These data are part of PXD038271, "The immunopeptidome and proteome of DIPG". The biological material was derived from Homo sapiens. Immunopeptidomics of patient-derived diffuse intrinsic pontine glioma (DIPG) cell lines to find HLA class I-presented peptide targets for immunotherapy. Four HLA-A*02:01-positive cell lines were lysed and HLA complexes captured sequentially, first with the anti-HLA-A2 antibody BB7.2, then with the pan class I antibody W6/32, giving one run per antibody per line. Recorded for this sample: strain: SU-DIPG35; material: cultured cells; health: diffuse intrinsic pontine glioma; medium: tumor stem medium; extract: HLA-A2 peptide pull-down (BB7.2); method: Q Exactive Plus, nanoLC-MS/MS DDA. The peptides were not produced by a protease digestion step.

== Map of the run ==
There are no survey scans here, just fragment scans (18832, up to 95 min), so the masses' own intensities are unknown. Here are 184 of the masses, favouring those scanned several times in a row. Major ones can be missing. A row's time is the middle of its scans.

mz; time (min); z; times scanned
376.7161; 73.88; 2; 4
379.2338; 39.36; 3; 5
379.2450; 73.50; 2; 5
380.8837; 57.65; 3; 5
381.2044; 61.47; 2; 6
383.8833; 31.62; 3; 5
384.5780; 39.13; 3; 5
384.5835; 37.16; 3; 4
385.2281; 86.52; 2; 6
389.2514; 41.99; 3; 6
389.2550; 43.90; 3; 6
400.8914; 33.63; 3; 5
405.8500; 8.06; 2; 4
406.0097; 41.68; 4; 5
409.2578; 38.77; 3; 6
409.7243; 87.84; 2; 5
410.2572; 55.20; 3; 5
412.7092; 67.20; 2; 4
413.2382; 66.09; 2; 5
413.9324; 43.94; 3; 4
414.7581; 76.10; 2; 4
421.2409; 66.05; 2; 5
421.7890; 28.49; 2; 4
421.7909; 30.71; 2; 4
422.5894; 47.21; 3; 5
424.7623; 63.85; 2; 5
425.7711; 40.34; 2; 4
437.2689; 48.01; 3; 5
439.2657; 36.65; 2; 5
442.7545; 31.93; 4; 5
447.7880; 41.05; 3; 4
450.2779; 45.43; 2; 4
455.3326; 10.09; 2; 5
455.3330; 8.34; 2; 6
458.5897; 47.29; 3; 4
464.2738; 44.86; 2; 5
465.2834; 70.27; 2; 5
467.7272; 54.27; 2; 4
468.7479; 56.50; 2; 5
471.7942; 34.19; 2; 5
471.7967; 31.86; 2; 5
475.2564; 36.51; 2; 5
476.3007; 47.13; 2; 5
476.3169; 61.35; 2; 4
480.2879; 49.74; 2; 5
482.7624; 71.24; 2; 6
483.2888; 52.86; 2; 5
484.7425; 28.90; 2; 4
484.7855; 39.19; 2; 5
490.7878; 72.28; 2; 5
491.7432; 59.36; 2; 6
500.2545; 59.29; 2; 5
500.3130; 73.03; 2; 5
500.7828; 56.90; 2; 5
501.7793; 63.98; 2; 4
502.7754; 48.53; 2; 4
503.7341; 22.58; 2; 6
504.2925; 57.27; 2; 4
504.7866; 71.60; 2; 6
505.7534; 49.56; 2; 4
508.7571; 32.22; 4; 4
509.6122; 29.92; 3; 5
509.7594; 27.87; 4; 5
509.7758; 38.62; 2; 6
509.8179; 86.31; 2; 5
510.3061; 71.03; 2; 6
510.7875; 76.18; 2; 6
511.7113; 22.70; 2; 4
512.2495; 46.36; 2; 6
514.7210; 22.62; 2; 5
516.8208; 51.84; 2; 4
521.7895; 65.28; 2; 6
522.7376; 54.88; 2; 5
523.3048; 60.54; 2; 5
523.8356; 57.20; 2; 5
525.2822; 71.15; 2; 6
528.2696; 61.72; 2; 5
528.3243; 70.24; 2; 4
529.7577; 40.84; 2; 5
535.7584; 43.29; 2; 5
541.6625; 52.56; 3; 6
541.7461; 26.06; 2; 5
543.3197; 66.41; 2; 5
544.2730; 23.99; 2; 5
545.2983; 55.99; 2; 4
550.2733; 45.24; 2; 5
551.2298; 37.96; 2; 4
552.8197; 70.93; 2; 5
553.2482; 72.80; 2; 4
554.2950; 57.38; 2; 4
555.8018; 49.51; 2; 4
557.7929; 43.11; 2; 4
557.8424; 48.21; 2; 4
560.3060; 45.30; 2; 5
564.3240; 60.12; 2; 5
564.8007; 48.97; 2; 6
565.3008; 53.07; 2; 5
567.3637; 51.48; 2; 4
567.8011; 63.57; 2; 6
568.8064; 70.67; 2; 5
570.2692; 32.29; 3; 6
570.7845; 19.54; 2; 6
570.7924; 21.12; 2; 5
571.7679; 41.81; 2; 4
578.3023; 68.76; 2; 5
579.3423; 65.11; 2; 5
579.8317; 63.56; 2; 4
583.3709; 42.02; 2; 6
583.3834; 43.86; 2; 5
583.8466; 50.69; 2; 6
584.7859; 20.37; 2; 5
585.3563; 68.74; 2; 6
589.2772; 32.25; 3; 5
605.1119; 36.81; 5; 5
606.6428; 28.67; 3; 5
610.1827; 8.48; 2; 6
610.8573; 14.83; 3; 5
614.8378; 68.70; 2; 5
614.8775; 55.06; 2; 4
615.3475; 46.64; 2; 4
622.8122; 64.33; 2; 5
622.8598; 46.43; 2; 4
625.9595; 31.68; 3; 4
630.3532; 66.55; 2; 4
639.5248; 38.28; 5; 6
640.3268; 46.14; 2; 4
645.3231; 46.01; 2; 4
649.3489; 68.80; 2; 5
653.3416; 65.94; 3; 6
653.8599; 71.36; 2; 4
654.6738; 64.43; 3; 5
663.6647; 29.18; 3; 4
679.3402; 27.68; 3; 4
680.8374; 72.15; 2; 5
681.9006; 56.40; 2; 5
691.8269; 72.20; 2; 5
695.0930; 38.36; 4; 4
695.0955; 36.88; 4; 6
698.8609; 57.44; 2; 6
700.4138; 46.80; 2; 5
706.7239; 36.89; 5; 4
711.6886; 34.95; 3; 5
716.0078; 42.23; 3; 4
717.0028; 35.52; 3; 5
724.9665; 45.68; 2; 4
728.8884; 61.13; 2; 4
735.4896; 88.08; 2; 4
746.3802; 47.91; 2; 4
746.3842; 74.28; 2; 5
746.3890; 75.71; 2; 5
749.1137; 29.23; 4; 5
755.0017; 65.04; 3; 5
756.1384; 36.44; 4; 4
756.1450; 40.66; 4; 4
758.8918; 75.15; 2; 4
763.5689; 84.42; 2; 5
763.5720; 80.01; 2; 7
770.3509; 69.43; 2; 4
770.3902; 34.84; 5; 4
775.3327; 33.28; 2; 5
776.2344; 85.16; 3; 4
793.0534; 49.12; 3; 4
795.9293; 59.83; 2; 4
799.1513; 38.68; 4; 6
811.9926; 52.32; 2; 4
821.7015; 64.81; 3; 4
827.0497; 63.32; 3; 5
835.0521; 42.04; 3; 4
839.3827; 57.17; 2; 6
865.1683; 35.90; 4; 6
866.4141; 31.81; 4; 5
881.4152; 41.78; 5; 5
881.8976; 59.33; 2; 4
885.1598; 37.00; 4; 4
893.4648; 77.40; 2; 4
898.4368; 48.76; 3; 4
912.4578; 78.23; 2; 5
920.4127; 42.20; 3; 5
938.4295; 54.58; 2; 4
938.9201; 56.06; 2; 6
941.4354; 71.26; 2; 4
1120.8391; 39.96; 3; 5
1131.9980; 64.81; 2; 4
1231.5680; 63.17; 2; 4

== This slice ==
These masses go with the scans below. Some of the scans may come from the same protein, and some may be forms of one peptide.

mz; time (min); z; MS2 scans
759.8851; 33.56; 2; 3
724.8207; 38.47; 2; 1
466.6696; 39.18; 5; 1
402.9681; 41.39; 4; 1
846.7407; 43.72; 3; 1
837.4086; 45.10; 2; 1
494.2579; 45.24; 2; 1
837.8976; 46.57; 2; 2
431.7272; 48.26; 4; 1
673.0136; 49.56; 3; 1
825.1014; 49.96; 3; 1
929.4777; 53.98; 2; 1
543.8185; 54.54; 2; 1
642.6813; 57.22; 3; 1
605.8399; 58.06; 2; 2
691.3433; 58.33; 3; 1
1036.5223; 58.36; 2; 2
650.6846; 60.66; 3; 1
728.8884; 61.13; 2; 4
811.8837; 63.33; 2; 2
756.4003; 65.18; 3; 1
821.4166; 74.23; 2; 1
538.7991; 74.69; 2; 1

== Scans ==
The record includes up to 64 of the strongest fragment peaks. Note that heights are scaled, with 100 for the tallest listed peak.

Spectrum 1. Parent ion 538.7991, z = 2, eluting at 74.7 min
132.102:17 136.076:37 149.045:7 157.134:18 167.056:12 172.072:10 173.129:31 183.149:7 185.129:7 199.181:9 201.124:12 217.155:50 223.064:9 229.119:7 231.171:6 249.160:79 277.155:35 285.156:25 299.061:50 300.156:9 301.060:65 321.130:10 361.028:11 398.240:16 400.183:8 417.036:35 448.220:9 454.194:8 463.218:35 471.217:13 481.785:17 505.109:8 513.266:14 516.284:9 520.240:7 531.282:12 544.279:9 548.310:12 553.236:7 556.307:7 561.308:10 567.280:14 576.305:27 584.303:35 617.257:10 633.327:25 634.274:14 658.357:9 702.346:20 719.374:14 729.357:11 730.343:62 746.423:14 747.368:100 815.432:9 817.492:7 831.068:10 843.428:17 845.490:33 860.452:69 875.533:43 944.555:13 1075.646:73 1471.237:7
Peptide matches: {"YIADIGNIVV": 0.99}
Source protein: Amyloid-beta A4 precursor protein-binding family A member 1 (APBA1, Q02410) (or a close relative)
Ion assignments: 217.16 (y2) | 277.16 (b2) | 463.22 (b4) | 576.31 (b5) | 633.33 (b6) | 747.37 (b7) | 860.45 (b8) | 729.36 (b7-H2O) | 730.34 (b7-NH3) | 843.43 (b8-NH3) | 249.16 (a2) | 548.31 (a5) | 719.37 (a7) | 285.16 (int(IGN)) | 300.16 (int(IAD)) | 398.24 (int(IGNI)) | 400.18 (int(DIGN)) | 136.08 (Y immonium)

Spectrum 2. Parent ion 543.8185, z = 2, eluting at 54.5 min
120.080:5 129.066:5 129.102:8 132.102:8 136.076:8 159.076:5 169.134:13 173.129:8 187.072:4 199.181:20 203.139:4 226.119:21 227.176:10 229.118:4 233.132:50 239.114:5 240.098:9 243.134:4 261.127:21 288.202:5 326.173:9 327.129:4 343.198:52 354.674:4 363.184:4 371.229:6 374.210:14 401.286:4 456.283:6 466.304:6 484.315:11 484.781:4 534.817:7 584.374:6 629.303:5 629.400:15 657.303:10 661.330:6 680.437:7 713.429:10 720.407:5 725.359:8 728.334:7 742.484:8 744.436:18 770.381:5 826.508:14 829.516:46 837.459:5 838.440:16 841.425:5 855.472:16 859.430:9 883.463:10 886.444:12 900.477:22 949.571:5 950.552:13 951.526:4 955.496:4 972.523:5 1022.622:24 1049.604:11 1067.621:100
Peptide matches: {"M(+15.99)LLEKLPQV": 0.99}
Source protein: Flotillin-1 (FLOT1, O75955)
Ion assignments: 343.20 (y3) | 456.28 (y4) | 584.37 (y5) | 713.43 (y6) | 826.51 (y7) | 261.13 (b2) | 374.21 (b3) | 744.44 (b6) | 229.12 (y2-NH3) | 326.17 (y3-NH3) | 680.44 (b6-CH4SO) | 951.53 (b8-H2O) | 233.13 (a2) | 534.82 (parent-H2O 2+) | 371.23 (int(LEK)) | 484.32 (int(LLEK))
Probably co-isolated: QQSIERLLV [z=2] - 629.40 (y5) | 742.48 (y6) | 829.52 (y7) | 855.47 (b7)

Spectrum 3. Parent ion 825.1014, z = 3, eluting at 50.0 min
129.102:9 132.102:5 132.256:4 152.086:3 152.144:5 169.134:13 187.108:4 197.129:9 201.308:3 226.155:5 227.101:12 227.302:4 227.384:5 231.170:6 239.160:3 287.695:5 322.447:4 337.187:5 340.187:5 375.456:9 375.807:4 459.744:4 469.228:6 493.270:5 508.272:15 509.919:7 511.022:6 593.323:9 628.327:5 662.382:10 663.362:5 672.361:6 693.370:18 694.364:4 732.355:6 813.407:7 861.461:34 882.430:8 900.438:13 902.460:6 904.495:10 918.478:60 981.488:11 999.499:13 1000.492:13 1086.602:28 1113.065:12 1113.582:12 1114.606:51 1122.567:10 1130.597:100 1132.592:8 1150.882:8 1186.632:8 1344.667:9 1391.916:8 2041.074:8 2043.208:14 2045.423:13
Peptide matches: {"LVTHQNPAGPVASAPELESKESVL": 0.90}
Source protein: Neutral amino acid transporter A (SLC1A4, P43007)
Ion assignments: 132.10 (y1) | 231.17 (y2) | 662.38 (y6) | 904.50 (y8) | 1130.60 (y10) | 693.37 (b6) | 861.46 (b8) | 918.48 (b9) | 459.74 (b9 2+) | 508.27 (b10 2+) | 1114.61 (b11) | 593.32 (b12 2+) | 672.36 (b14 2+) | 1113.58 (y10-NH3) | 1122.57 (y22-NH3 2+) | 628.33 (b13-NH3 2+) | 663.36 (b14-H2O 2+) | 1113.07 (b22-H2O 2+) | 1086.60 (a11) | 169.13 (int(PV-CO)) | 187.11 (int(SV)) | 197.13 (int(PV)) | 227.10 (int(PE)) | 340.19 (int(PEL)) | 469.23 (int(PELE))

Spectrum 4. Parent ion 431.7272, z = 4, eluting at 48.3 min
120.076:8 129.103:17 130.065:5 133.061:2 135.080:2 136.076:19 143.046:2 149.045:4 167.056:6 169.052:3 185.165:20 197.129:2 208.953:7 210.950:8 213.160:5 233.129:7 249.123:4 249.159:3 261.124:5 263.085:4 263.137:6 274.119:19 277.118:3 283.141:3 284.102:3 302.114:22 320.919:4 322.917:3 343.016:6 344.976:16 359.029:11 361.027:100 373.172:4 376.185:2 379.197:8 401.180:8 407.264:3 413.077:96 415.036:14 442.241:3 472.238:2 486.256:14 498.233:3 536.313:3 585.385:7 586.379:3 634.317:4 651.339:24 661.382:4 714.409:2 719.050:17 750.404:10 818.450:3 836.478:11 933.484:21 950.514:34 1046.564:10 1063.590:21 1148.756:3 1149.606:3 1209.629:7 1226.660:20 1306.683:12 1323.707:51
Peptide matches: {"DWVPYINGKFKKDN": 0.99}
Source protein: Cytochrome b-c1 complex subunit 10 (UQCR11, O14957)
Ion assignments: 133.06 (y1) | 376.19 (y3) | 651.34 (y5) | 836.48 (y7) | 950.51 (y8) | 1063.59 (y9) | 1226.66 (y10) | 1323.71 (y11) | 302.11 (b2) | 401.18 (b3) | 498.23 (b4) | 634.32 (y5-NH3) | 818.45 (y7-H2O) | 933.48 (y8-NH3) | 1046.56 (y9-NH3) | 1209.63 (y10-NH3) | 1306.68 (y11-NH3) | 284.10 (b2-H2O) | 274.12 (a2) | 136.08 (Y immonium)

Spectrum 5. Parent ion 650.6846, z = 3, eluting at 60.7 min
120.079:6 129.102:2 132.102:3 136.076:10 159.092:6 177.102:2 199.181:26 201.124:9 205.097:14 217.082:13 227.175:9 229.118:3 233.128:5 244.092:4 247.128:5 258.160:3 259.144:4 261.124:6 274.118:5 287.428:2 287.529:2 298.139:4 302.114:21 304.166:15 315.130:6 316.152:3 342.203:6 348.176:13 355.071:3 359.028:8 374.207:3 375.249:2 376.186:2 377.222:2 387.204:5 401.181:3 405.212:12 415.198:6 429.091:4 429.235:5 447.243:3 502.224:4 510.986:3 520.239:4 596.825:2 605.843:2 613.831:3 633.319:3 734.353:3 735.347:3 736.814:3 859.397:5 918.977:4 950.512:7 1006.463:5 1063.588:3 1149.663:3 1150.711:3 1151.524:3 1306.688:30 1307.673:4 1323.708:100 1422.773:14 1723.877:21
Against scan 4, the neutral mass is about 226.15 Da heavier. Recurring here: that scan's y3, y8, y9 and y11.
Peptide matches: {"ILDWVPYINGKFKKDN": 0.99}
Source protein: Cytochrome b-c1 complex subunit 10 (UQCR11, O14957)
Ion assignments: 376.19 (y3) | 950.51 (y8) | 1063.59 (y9) | 613.83 (y10 2+) | 1323.71 (y11) | 1422.77 (y12) | 1723.88 (y14) | 918.98 (y15 2+) | 227.18 (b2) | 342.20 (b3) | 1306.69 (y11-NH3) | 199.18 (a2) | 201.12 (int(LD-CO)) | 229.12 (int(LD)) | 233.13 (int(PY-CO)) | 261.12 (int(PY)) | 274.12 (int(DW-CO)) | 302.11 (int(DW)) | 374.21 (int(PYI)) | 401.18 (int(DWV)) | 415.20 (int(LDW)) | 120.08 (F immonium) | 136.08 (Y immonium) | 159.09 (W immonium)

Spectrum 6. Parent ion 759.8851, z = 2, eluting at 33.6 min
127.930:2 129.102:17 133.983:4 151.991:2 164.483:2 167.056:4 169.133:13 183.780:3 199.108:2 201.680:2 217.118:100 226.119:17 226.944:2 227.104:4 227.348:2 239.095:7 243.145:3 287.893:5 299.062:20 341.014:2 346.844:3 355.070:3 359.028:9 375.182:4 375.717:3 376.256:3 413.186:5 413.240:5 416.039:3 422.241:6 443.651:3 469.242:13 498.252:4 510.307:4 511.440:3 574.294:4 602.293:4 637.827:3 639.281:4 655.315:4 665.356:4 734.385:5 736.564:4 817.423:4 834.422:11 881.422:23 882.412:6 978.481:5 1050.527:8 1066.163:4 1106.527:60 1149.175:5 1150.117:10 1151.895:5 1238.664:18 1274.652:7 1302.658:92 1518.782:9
Peptide matches: {"GGKPEPPAM(+15.99)PQPVPT": 0.99}
Source protein: Small ribosomal subunit protein uS3 (RPS3, P23396)
Ion assignments: 217.12 (y2) | 413.24 (y4) | 1050.53 (y10) | 243.15 (b3) | 469.24 (b5) | 734.39 (b8) | 881.42 (b9) | 978.48 (b10) | 1106.53 (b11) | 602.29 (b12 2+) | 1302.66 (b13) | 199.11 (y2-H2O) | 226.12 (b3-NH3) | 817.42 (b9-CH4SO) | 1274.65 (a13) | 227.10 (int(PE)) | 413.19 (int(PPAM(+15.99))) | 422.24 (int(PQPV)) | 639.28 (int(PEPPAM(+15.99)))

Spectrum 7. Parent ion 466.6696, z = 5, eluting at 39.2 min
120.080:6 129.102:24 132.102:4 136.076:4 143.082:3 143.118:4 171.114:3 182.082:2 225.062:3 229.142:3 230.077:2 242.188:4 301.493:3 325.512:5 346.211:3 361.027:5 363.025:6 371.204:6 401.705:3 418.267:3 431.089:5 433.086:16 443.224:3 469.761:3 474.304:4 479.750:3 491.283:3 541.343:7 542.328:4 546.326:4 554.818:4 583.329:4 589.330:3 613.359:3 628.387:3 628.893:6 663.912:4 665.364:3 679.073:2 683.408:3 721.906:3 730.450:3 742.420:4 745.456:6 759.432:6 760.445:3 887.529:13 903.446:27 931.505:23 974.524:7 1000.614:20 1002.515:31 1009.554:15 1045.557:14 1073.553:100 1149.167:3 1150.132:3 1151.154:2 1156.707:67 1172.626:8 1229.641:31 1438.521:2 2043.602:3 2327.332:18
Peptide matches: {"VRDM(+15.99)RQTVAVGVIKNVEKKSG-(-0.98)": 0.90}
Source protein: Elongation factor 1-alpha 2 (EEF1A2, Q05639)
Ion assignments: 628.89 (y12 2+) | 371.20 (b3) | 401.71 (b6 2+) | 903.45 (b7) | 1002.52 (b8) | 1073.55 (b9) | 1172.63 (b10) | 1229.64 (b11) | 742.42 (y7-H2O) | 542.33 (y10-NH3 2+) | 120.08 (b2-NH3 2+) | 443.22 (b7-H2O 2+) | 1009.55 (b9-CH4SO) | 974.52 (a8) | 1045.56 (a9)

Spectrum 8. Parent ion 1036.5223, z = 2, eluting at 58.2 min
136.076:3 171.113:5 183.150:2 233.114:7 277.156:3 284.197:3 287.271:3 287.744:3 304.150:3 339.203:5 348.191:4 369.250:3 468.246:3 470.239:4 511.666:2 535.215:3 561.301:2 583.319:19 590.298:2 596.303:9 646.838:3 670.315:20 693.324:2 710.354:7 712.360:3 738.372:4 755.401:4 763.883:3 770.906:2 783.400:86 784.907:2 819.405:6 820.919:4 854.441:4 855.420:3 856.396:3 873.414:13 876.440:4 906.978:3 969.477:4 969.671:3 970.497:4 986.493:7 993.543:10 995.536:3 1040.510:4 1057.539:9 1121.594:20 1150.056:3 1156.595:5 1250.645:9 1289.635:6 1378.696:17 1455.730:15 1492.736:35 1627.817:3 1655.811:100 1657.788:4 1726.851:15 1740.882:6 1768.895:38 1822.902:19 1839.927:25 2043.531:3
Peptide matches: {"AEPRSEIPLQEQNYLAVD": 0.99}
Source protein: Protein NOXP20 (FAM114A1, Q8IWE2)
Ion assignments: 233.11 (y2) | 304.15 (y3) | 1289.64 (y11) | 670.32 (b6) | 783.40 (b7) | 993.54 (b9) | 1121.59 (b10) | 561.30 (b10 2+) | 1250.65 (b11) | 1378.70 (b12) | 1492.74 (b13) | 1655.81 (b14) | 1768.90 (b15) | 1839.93 (b16) | 819.41 (b14-H2O 2+) | 876.44 (b15-NH3 2+) | 1822.90 (b16-NH3) | 755.40 (a7) | 1627.82 (a14) | 1740.88 (a15) | 171.11 (int(AV)) | 277.16 (int(YL)) | 284.20 (int(LAV)) | 339.20 (int(PLQ)) | 348.19 (int(YLA)) | 468.25 (int(PLQE)) | 470.24 (int(EPRS)) | 535.22 (int(EQNY)) | 583.32 (int(PRSEI)) | 596.30 (int(PLQEQ)) | 136.08 (Y immonium)

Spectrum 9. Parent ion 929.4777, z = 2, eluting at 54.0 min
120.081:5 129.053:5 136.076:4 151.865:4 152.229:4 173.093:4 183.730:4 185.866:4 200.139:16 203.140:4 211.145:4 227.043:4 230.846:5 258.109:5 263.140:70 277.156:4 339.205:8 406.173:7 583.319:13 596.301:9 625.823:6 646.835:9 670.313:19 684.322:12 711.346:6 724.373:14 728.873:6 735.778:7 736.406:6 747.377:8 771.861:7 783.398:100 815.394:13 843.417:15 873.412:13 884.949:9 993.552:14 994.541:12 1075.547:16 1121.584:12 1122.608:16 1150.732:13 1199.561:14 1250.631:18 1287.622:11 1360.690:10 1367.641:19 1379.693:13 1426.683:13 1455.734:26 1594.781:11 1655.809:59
Compared with scan 8, this peptide measures about 214.09 Da lighter. Recurring here: that scan's b6, b7, b9, b10, b11 and b14. Shifted by that mass: scan 8's y11 to 1075.55 (y9 here).
Peptide matches: {"AEPRSEIPLQEQNYLA": 0.90}
Source protein: Protein NOXP20 (FAM114A1, Q8IWE2)
Ion assignments: 203.14 (y2) | 1075.55 (y9) | 670.31 (b6) | 783.40 (b7) | 993.55 (b9) | 1121.58 (b10) | 1250.63 (b11) | 625.82 (b11 2+) | 1655.81 (b14) | 884.95 (b15 2+) | 1360.69 (b12-H2O) | 173.09 (a2) | 339.21 (int(PLQ)) | 406.17 (int(QNY)) | 583.32 (int(PRSEI)) | 596.30 (int(PLQEQ)) | 136.08 (Y immonium)

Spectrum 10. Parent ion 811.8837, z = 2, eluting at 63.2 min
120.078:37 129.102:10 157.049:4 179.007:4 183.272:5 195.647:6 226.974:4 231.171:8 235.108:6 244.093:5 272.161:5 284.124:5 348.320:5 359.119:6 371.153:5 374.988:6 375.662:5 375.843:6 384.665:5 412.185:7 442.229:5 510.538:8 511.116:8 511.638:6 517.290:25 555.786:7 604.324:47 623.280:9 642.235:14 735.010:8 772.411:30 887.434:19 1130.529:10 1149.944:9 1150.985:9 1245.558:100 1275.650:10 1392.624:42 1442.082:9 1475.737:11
Peptide matches: {"RAAAFSPADQDDFVI": 0.99}
Source protein: SH3 domain-binding protein 4 (SH3BP4, Q9P0V3)
Ion assignments: 231.17 (y2) | 517.29 (b5) | 604.32 (b6) | 772.41 (b8) | 887.43 (b9) | 1130.53 (b11) | 1245.56 (b12) | 623.28 (b12 2+) | 1392.62 (b13) | 235.11 (int(FS)) | 244.09 (int(DQ)) | 284.12 (int(PAD)) | 359.12 (int(DQD)) | 412.19 (int(PADQ)) | 642.24 (int(PADQDD))

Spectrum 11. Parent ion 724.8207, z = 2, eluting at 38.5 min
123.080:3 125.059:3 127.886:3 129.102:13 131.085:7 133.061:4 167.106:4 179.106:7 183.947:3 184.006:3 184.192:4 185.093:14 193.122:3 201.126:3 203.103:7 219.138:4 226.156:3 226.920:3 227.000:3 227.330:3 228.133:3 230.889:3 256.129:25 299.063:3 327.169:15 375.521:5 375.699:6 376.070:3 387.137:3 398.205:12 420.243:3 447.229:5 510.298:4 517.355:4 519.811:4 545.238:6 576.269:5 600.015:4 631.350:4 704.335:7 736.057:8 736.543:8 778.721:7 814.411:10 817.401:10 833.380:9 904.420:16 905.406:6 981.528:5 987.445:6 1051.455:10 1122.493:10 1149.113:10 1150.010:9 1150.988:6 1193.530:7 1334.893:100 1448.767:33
Peptide matches: {"(+42.01)-AAAAAM(+15.99)AEQESARN": 0.99}
Source protein: Golgi to ER traffic protein 4 homolog (GET4, Q7L5D6)
Ion assignments: 133.06 (y1) | 447.23 (y4) | 576.27 (y5) | 704.34 (y6) | 833.38 (y7) | 904.42 (y8) | 1051.46 (y9) | 1122.49 (y10) | 1193.53 (y11) | 185.09 (b2) | 256.13 (b3) | 327.17 (b4) | 398.21 (b5) | 545.24 (b6) | 228.13 (a3)

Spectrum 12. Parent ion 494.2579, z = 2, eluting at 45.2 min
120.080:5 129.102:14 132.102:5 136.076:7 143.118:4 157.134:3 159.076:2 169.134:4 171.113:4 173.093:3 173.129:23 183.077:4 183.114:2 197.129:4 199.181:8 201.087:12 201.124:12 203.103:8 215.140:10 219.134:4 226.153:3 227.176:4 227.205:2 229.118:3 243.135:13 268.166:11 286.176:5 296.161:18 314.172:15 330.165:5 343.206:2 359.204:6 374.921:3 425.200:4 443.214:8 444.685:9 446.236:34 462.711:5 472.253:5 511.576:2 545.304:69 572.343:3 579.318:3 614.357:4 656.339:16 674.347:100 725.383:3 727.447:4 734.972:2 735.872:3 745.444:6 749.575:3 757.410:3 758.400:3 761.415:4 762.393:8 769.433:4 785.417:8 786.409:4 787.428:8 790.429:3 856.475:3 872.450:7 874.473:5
Peptide matches: {"(+42.01)-ASLEVSRSP": 0.99}
Source protein: Dolichol-phosphate mannosyltransferase subunit 1 (DPM1, O60762)
Ion assignments: 203.10 (y2) | 359.20 (y3) | 446.24 (y4) | 545.30 (y5) | 674.35 (y6) | 787.43 (y7) | 874.47 (y8) | 201.09 (b2) | 314.17 (b3) | 443.21 (b4) | 785.42 (b7) | 872.45 (b8) | 656.34 (y6-H2O) | 183.08 (b2-H2O) | 296.16 (b3-H2O) | 425.20 (b4-H2O) | 173.09 (a2) | 286.18 (a3) | 173.13 (int(SL-CO)) | 183.11 (int(SL-H2O)) | 201.12 (int(SL)) | 215.14 (int(LE-CO)) | 229.12 (int(EV)) | 243.14 (int(LE)) | 330.17 (int(SLE)) | 472.25 (int(EVSR))

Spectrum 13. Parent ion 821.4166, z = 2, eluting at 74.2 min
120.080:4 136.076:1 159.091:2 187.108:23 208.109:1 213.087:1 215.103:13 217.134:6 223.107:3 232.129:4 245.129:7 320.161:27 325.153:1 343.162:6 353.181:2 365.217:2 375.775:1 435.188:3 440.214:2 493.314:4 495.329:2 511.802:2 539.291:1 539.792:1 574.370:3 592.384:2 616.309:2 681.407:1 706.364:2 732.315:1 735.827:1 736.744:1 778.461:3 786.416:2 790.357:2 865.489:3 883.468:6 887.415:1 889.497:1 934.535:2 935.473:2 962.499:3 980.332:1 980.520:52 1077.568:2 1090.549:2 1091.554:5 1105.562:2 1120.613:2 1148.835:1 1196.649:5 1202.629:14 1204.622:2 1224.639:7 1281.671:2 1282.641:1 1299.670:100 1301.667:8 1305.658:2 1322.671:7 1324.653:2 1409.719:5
Peptide matches: {"DVQPPGLKVWSDPFG": 0.99}
Source protein: Small integral membrane protein 20 (SMIM20, Q8N5G0)
Ion assignments: 223.11 (y2) | 320.16 (y3) | 435.19 (y4) | 935.47 (y8) | 1105.56 (y10) | 1202.63 (y11) | 1299.67 (y12) | 215.10 (b2) | 343.16 (b3) | 440.21 (b4) | 934.54 (b9) | 1120.61 (b10) | 1322.67 (b12) | 1281.67 (y12-H2O) | 1282.64 (y12-NH3) | 1409.72 (y13-H2O) | 325.15 (b3-H2O) | 1305.66 (b12-NH3) | 187.11 (a2) | 213.09 (int(DP)) | 217.13 (int(PF-CO)) | 245.13 (int(PF)) | 365.22 (int(PPGL)) | 493.31 (int(PPGLK)) | 495.33 (int(PGLKV)) | 592.38 (int(PPGLKV)) | 681.41 (int(PGLKVW)) | 120.08 (F immonium) | 159.09 (W immonium)

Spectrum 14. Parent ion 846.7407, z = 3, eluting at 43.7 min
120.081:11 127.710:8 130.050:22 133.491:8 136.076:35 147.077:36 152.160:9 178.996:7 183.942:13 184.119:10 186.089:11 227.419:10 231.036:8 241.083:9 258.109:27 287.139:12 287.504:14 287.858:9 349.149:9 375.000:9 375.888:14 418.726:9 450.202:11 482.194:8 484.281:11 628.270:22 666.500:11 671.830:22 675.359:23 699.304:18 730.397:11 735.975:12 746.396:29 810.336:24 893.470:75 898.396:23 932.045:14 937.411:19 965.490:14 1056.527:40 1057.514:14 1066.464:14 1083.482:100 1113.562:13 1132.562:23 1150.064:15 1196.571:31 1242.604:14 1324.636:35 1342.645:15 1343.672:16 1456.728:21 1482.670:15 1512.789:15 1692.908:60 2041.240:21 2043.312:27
Peptide matches: {"YRQQVAFYGQTLGQAQAHSQEQ": 0.99}
Source protein: Far upstream element-binding protein 3 (FUBP3, Q96I24)
Ion assignments: 147.08 (y1) | 628.27 (y5) | 699.30 (y6) | 898.40 (y8) | 1083.48 (y10) | 1196.57 (y11) | 1482.67 (y14) | 675.36 (b5) | 746.40 (b6) | 893.47 (b7) | 1056.53 (b8) | 1113.56 (b9) | 1342.65 (b11) | 671.83 (b11 2+) | 1512.79 (b13) | 130.05 (y1-NH3) | 258.11 (y2-H2O) | 810.34 (y7-NH3) | 1066.46 (y10-NH3) | 1324.64 (b11-H2O) | 186.09 (int(GQ)) | 349.15 (int(YGQ)) | 450.20 (int(YGQT)) | 120.08 (F immonium) | 136.08 (Y immonium)

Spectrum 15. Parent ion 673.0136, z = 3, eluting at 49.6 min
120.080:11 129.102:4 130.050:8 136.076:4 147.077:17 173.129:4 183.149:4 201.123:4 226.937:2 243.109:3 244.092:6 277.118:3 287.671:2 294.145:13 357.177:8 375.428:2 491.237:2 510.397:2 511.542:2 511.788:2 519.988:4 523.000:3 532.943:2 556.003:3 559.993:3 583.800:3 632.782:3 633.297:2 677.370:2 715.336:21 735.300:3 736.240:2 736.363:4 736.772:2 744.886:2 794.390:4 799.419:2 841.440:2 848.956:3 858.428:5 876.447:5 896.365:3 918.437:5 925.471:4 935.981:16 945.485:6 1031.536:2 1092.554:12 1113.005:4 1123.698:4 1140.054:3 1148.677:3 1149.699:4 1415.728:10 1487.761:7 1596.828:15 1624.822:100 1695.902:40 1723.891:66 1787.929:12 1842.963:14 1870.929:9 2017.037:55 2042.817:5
Peptide matches: {"(+42.01)-STAREQPIFSTRAHVFQ": 0.99}
Source protein: Homer protein homolog 3 (HOMER3, Q9NSC5)
Ion assignments: 147.08 (y1) | 294.15 (y2) | 945.49 (y8) | 1092.55 (y9) | 130.05 (b1) | 715.34 (b6) | 925.47 (b8) | 1487.76 (b13) | 1624.82 (b14) | 1723.89 (b15) | 1870.93 (b16) | 935.98 (b16 2+) | 277.12 (y2-NH3) | 841.44 (y7-NH3) | 794.39 (b7-H2O) | 1596.83 (a14) | 1695.90 (a15) | 1842.96 (a16) | 120.08 (F immonium)

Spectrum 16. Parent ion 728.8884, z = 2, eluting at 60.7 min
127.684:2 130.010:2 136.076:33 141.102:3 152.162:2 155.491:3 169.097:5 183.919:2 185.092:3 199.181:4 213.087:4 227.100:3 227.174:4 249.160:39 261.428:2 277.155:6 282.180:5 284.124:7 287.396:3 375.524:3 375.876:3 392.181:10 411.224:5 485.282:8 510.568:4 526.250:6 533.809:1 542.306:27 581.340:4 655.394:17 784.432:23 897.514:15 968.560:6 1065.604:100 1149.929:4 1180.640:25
Peptide matches: {"YLDPALELGPRNV": 0.99}
Source protein: V-type proton ATPase subunit S1 (ATP6AP1, Q15904)
Ion assignments: 485.28 (y4) | 542.31 (y5) | 655.39 (y6) | 784.43 (y7) | 897.51 (y8) | 968.56 (y9) | 1065.60 (y10) | 1180.64 (y11) | 277.16 (b2) | 392.18 (b3) | 249.16 (a2) | 141.10 (int(PA-CO)) | 169.10 (int(PA)) | 185.09 (int(DP-CO)) | 213.09 (int(DP)) | 282.18 (int(PAL)) | 284.12 (int(DPA)) | 411.22 (int(PALE)) | 136.08 (Y immonium)

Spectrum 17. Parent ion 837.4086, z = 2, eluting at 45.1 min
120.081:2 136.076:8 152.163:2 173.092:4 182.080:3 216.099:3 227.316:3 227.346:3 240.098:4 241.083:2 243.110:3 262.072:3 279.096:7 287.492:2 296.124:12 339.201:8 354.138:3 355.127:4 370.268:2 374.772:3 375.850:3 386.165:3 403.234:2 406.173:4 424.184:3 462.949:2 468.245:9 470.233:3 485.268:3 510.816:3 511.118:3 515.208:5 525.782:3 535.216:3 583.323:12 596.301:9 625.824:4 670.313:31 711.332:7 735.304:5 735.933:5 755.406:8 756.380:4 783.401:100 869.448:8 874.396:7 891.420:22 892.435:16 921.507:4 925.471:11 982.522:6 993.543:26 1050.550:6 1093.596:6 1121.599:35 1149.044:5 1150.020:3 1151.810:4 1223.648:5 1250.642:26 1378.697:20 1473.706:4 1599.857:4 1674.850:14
Compared with scan 9, this peptide measures about 184.14 Da lighter. Shared peaks include that scan's b6, b7, b9, b10, b11 and b11 2+. Moved by the same mass: scan 9's y9 to 891.42 (y7 here).
Peptide matches: {"AEPRSEIPLQEQNY": 0.99}
Source protein: Protein NOXP20 (FAM114A1, Q8IWE2)
Ion assignments: 182.08 (y1) | 296.12 (y2) | 424.18 (y3) | 891.42 (y7) | 670.31 (b6) | 783.40 (b7) | 993.54 (b9) | 1121.60 (b10) | 1250.64 (b11) | 625.82 (b11 2+) | 1378.70 (b12) | 279.10 (y2-NH3) | 406.17 (y3-H2O) | 535.22 (y4-H2O) | 874.40 (y7-NH3) | 173.09 (a2) | 755.41 (a7) | 1093.60 (a10) | 243.11 (int(QN)) | 339.20 (int(PLQ)) | 386.17 (int(QEQ)) | 468.25 (int(PLQE)) | 470.23 (int(EPRS)) | 583.32 (int(PRSEI)) | 596.30 (int(PLQEQ)) | 136.08 (Y immonium)

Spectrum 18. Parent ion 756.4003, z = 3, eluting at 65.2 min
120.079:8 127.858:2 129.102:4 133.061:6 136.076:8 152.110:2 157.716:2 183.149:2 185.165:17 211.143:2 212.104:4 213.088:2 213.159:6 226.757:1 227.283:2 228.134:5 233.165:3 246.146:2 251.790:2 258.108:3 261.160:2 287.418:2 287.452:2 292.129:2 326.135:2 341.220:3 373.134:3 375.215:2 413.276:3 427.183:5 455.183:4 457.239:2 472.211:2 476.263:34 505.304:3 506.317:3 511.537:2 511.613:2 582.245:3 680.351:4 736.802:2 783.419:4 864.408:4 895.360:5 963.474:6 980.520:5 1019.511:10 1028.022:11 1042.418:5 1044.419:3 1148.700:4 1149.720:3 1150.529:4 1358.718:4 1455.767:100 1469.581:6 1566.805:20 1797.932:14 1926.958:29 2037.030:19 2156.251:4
Peptide matches: {"IVQEDVQPPGLKVWSDPFGR": 0.90}
Source protein: Small integral membrane protein 20 (SMIM20, Q8N5G0)
Ion assignments: 476.26 (y4) | 864.41 (y7) | 963.47 (y8) | 1358.72 (y12) | 1455.77 (y13) | 1797.93 (y16) | 1926.96 (y17) | 1028.02 (y18 2+) | 213.16 (b2) | 341.22 (b3) | 1566.81 (y14-NH3) | 783.42 (y14-H2O 2+) | 2037.03 (y18-H2O) | 1019.51 (y18-NH3 2+) | 185.17 (a2) | 213.09 (int(DP)) | 228.13 (int(VQ)) | 258.11 (int(QE)) | 373.13 (int(QED)) | 120.08 (F immonium)

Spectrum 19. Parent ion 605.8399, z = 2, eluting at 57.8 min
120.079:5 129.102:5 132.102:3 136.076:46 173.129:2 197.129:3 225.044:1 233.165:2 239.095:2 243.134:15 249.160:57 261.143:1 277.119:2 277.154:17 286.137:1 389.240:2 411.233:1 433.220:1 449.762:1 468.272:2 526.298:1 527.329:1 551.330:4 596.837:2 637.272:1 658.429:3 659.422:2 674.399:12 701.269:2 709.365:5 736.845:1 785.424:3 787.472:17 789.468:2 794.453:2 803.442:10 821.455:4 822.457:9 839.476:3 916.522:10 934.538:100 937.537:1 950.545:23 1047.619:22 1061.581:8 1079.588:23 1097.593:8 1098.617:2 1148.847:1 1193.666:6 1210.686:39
Peptide matches: {"YLFERIKEL": 0.99}
Source protein: Transmembrane protein 209 (TMEM209, Q96SK2)
Ion assignments: 132.10 (y1) | 261.14 (y2) | 389.24 (y3) | 658.43 (y5) | 787.47 (y6) | 934.54 (y7) | 1047.62 (y8) | 277.15 (b2) | 709.37 (b5) | 822.46 (b6) | 950.55 (b7) | 1079.59 (b8) | 243.13 (y2-H2O) | 916.52 (y7-H2O) | 1061.58 (b8-H2O) | 249.16 (a2) | 794.45 (a6) | 596.84 (parent-H2O 2+) | 1210.69 (parent) | 277.12 (int(FE)) | 433.22 (int(FER)) | 527.33 (int(ERIK)) | 120.08 (F immonium) | 136.08 (Y immonium)

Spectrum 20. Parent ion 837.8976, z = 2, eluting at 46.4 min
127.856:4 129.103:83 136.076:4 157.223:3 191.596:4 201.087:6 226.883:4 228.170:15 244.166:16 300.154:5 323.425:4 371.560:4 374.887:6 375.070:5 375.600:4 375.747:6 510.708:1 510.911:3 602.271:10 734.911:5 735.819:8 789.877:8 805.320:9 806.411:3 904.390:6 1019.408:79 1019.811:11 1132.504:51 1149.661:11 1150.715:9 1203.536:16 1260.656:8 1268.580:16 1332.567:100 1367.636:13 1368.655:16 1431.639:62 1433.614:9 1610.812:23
Peptide matches: {"(+42.01)-SREM(+15.99)QDVDLAEVKP": 0.99}
Source protein: Protein NDRG1 (NDRG1, Q92597)
Ion assignments: 244.17 (y2) | 805.32 (b6) | 904.39 (b7) | 1019.41 (b8) | 1132.50 (b9) | 1203.54 (b10) | 602.27 (b10 2+) | 1332.57 (b11) | 1431.64 (b12) | 1268.58 (b11-CH4SO) | 201.09 (int(AE)) | 228.17 (int(VK)) | 300.15 (int(DLA))

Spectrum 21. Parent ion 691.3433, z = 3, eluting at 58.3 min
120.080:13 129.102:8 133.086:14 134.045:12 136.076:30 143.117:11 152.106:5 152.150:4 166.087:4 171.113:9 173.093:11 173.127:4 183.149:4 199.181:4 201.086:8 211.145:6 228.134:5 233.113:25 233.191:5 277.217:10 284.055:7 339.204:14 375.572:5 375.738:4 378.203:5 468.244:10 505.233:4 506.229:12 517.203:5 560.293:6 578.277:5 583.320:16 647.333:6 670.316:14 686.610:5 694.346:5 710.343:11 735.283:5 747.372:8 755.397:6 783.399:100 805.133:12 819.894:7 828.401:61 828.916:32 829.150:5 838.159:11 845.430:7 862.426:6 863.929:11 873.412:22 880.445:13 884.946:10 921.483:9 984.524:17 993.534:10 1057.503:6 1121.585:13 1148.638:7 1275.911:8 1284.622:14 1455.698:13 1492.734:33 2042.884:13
The same neutral mass as scan 8, at another charge and at about the same time. The peaks in common include scan 8's b6, b7, b9, b10, b13 and y2.
Peptide matches: {"AEPRSEIPLQEQNYLAVD": 0.99}
Source protein: Protein NOXP20 (FAM114A1, Q8IWE2)
Ion assignments: 134.05 (y1) | 233.11 (y2) | 694.35 (y6) | 201.09 (b2) | 670.32 (b6) | 783.40 (b7) | 880.45 (b8) | 993.53 (b9) | 1121.59 (b10) | 1492.73 (b13) | 828.40 (b14 2+) | 884.95 (b15 2+) | 819.89 (b14-NH3 2+) | 173.09 (a2) | 143.12 (int(AV-CO)) | 171.11 (int(AV)) | 183.15 (int(IP-CO)) | 211.15 (int(IP)) | 339.20 (int(PLQ)) | 468.24 (int(PLQE)) | 583.32 (int(PRSEI)) | 710.34 (int(PLQEQN)) | 136.08 (Y immonium)

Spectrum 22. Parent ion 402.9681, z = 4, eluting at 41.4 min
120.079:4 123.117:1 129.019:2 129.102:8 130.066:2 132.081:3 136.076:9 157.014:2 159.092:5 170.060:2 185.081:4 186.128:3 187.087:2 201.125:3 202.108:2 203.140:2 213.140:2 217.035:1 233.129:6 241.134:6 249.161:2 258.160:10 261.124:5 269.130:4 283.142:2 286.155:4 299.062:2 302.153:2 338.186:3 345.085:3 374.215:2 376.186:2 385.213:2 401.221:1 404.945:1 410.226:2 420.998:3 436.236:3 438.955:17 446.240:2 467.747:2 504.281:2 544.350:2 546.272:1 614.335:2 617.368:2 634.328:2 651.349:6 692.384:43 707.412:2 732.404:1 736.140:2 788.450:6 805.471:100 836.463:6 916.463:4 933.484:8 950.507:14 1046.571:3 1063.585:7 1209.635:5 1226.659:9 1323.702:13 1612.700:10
Relative to scan 4, the neutral mass is about 115.04 Da lighter. Recurring here: scan 4's y3, y5, y7, y8, y9, y10 and y11.
Peptide matches: {"WVPYINGKFKKDN": 0.99}
Source protein: Cytochrome b-c1 complex subunit 10 (UQCR11, O14957)
Ion assignments: 376.19 (y3) | 504.28 (y4) | 651.35 (y5) | 836.46 (y7) | 950.51 (y8) | 1063.59 (y9) | 1226.66 (y10) | 1323.70 (y11) | 286.16 (b2) | 546.27 (b4) | 634.33 (y5-NH3) | 410.23 (y7-NH3 2+) | 933.48 (y8-NH3) | 1046.57 (y9-NH3) | 1209.64 (y10-NH3) | 258.16 (a2) | 120.08 (F immonium) | 136.08 (Y immonium) | 159.09 (W immonium)

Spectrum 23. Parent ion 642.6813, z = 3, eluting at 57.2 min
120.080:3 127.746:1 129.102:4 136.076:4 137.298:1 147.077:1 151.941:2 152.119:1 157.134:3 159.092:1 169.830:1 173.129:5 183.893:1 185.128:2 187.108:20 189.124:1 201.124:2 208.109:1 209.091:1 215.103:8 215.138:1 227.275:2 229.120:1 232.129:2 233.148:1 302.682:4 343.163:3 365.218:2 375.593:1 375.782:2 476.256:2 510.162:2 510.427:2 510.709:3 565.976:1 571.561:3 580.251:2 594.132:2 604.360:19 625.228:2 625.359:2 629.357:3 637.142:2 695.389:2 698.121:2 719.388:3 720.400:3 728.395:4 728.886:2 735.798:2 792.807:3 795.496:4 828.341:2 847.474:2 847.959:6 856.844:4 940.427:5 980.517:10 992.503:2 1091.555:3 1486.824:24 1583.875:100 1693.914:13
Against scan 13, this peptide measures about 284.20 Da heavier. Shared peaks include scan 13's b2 and b3. Shifted by that mass: that scan's y3 to 604.36 (y5 here), y4 to 719.39 (y6 here), y11 to 1486.82 (y13 here), y12 to 1583.88 (y14 here).
Peptide matches: {"DVQPPGLKVWSDPFGRK": 0.99}
Source protein: Small integral membrane protein 20 (SMIM20, Q8N5G0)
Ion assignments: 604.36 (y5) | 302.68 (y5 2+) | 719.39 (y6) | 992.50 (y8) | 695.39 (y12 2+) | 1486.82 (y13) | 1583.88 (y14) | 215.10 (b2) | 343.16 (b3) | 129.10 (y1-H2O) | 1693.91 (y15-H2O) | 847.47 (y15-H2O 2+) | 847.96 (y15-NH3 2+) | 187.11 (a2) | 365.22 (int(PPGL)) | 120.08 (F immonium) | 159.09 (W immonium)

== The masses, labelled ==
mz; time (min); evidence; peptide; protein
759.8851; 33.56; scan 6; GGKPEPPAM(+15.99)PQPVPT; RPS3
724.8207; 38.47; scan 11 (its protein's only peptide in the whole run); (+42.01)-AAAAAM(+15.99)AEQESARN; GET4 (rests on one peptide)
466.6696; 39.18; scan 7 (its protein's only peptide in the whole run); VRDM(+15.99)RQTVAVGVIKNVEKKSG-(-0.98); EEF1A2 (rests on one peptide)
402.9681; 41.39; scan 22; WVPYINGKFKKDN; UQCR11
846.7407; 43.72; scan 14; YRQQVAFYGQTLGQAQAHSQEQ; FUBP3
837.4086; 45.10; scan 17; AEPRSEIPLQEQNY; FAM114A1
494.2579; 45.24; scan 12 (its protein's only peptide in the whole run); (+42.01)-ASLEVSRSP; DPM1 (rests on one peptide)
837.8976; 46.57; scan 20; (+42.01)-SREM(+15.99)QDVDLAEVKP; NDRG1
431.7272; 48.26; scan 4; DWVPYINGKFKKDN; UQCR11
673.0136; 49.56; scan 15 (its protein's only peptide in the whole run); (+42.01)-STAREQPIFSTRAHVFQ; HOMER3 (rests on one peptide)
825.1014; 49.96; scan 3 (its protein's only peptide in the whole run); LVTHQNPAGPVASAPELESKESVL; SLC1A4 (rests on one peptide)
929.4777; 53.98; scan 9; AEPRSEIPLQEQNYLA; FAM114A1
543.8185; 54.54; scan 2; M(+15.99)LLEKLPQV; FLOT1
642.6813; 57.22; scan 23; DVQPPGLKVWSDPFGRK; SMIM20
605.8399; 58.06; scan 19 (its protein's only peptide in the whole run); YLFERIKEL; TMEM209 (rests on one peptide)
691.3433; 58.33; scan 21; AEPRSEIPLQEQNYLAVD; FAM114A1
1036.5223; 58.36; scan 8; AEPRSEIPLQEQNYLAVD; FAM114A1
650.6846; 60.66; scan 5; ILDWVPYINGKFKKDN; UQCR11
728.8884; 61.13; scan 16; YLDPALELGPRNV; ATP6AP1
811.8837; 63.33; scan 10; RAAAFSPADQDDFVI; SH3BP4
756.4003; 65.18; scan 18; IVQEDVQPPGLKVWSDPFGR; SMIM20
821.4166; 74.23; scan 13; DVQPPGLKVWSDPFG; SMIM20
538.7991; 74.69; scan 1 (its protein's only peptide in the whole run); YIADIGNIVV; APBA1 (or a close relative) (rests on one peptide)

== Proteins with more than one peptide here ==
- Scans 4, 5 and 22: 3 peptides of Cytochrome b-c1 complex subunit 10 (UQCR11, O14957). These scans cover residues 41-56 of its 56 residues.
- Scans 8, 9, 17 and 21: 3 peptides of Protein NOXP20 (FAM114A1, Q8IWE2). These scans cover residues 102-119 of its 563 residues.
- Scans 13, 18 and 23: 3 peptides of Small integral membrane protein 20 (SMIM20, Q8N5G0). These scans cover residues 47-67 of its 67 residues.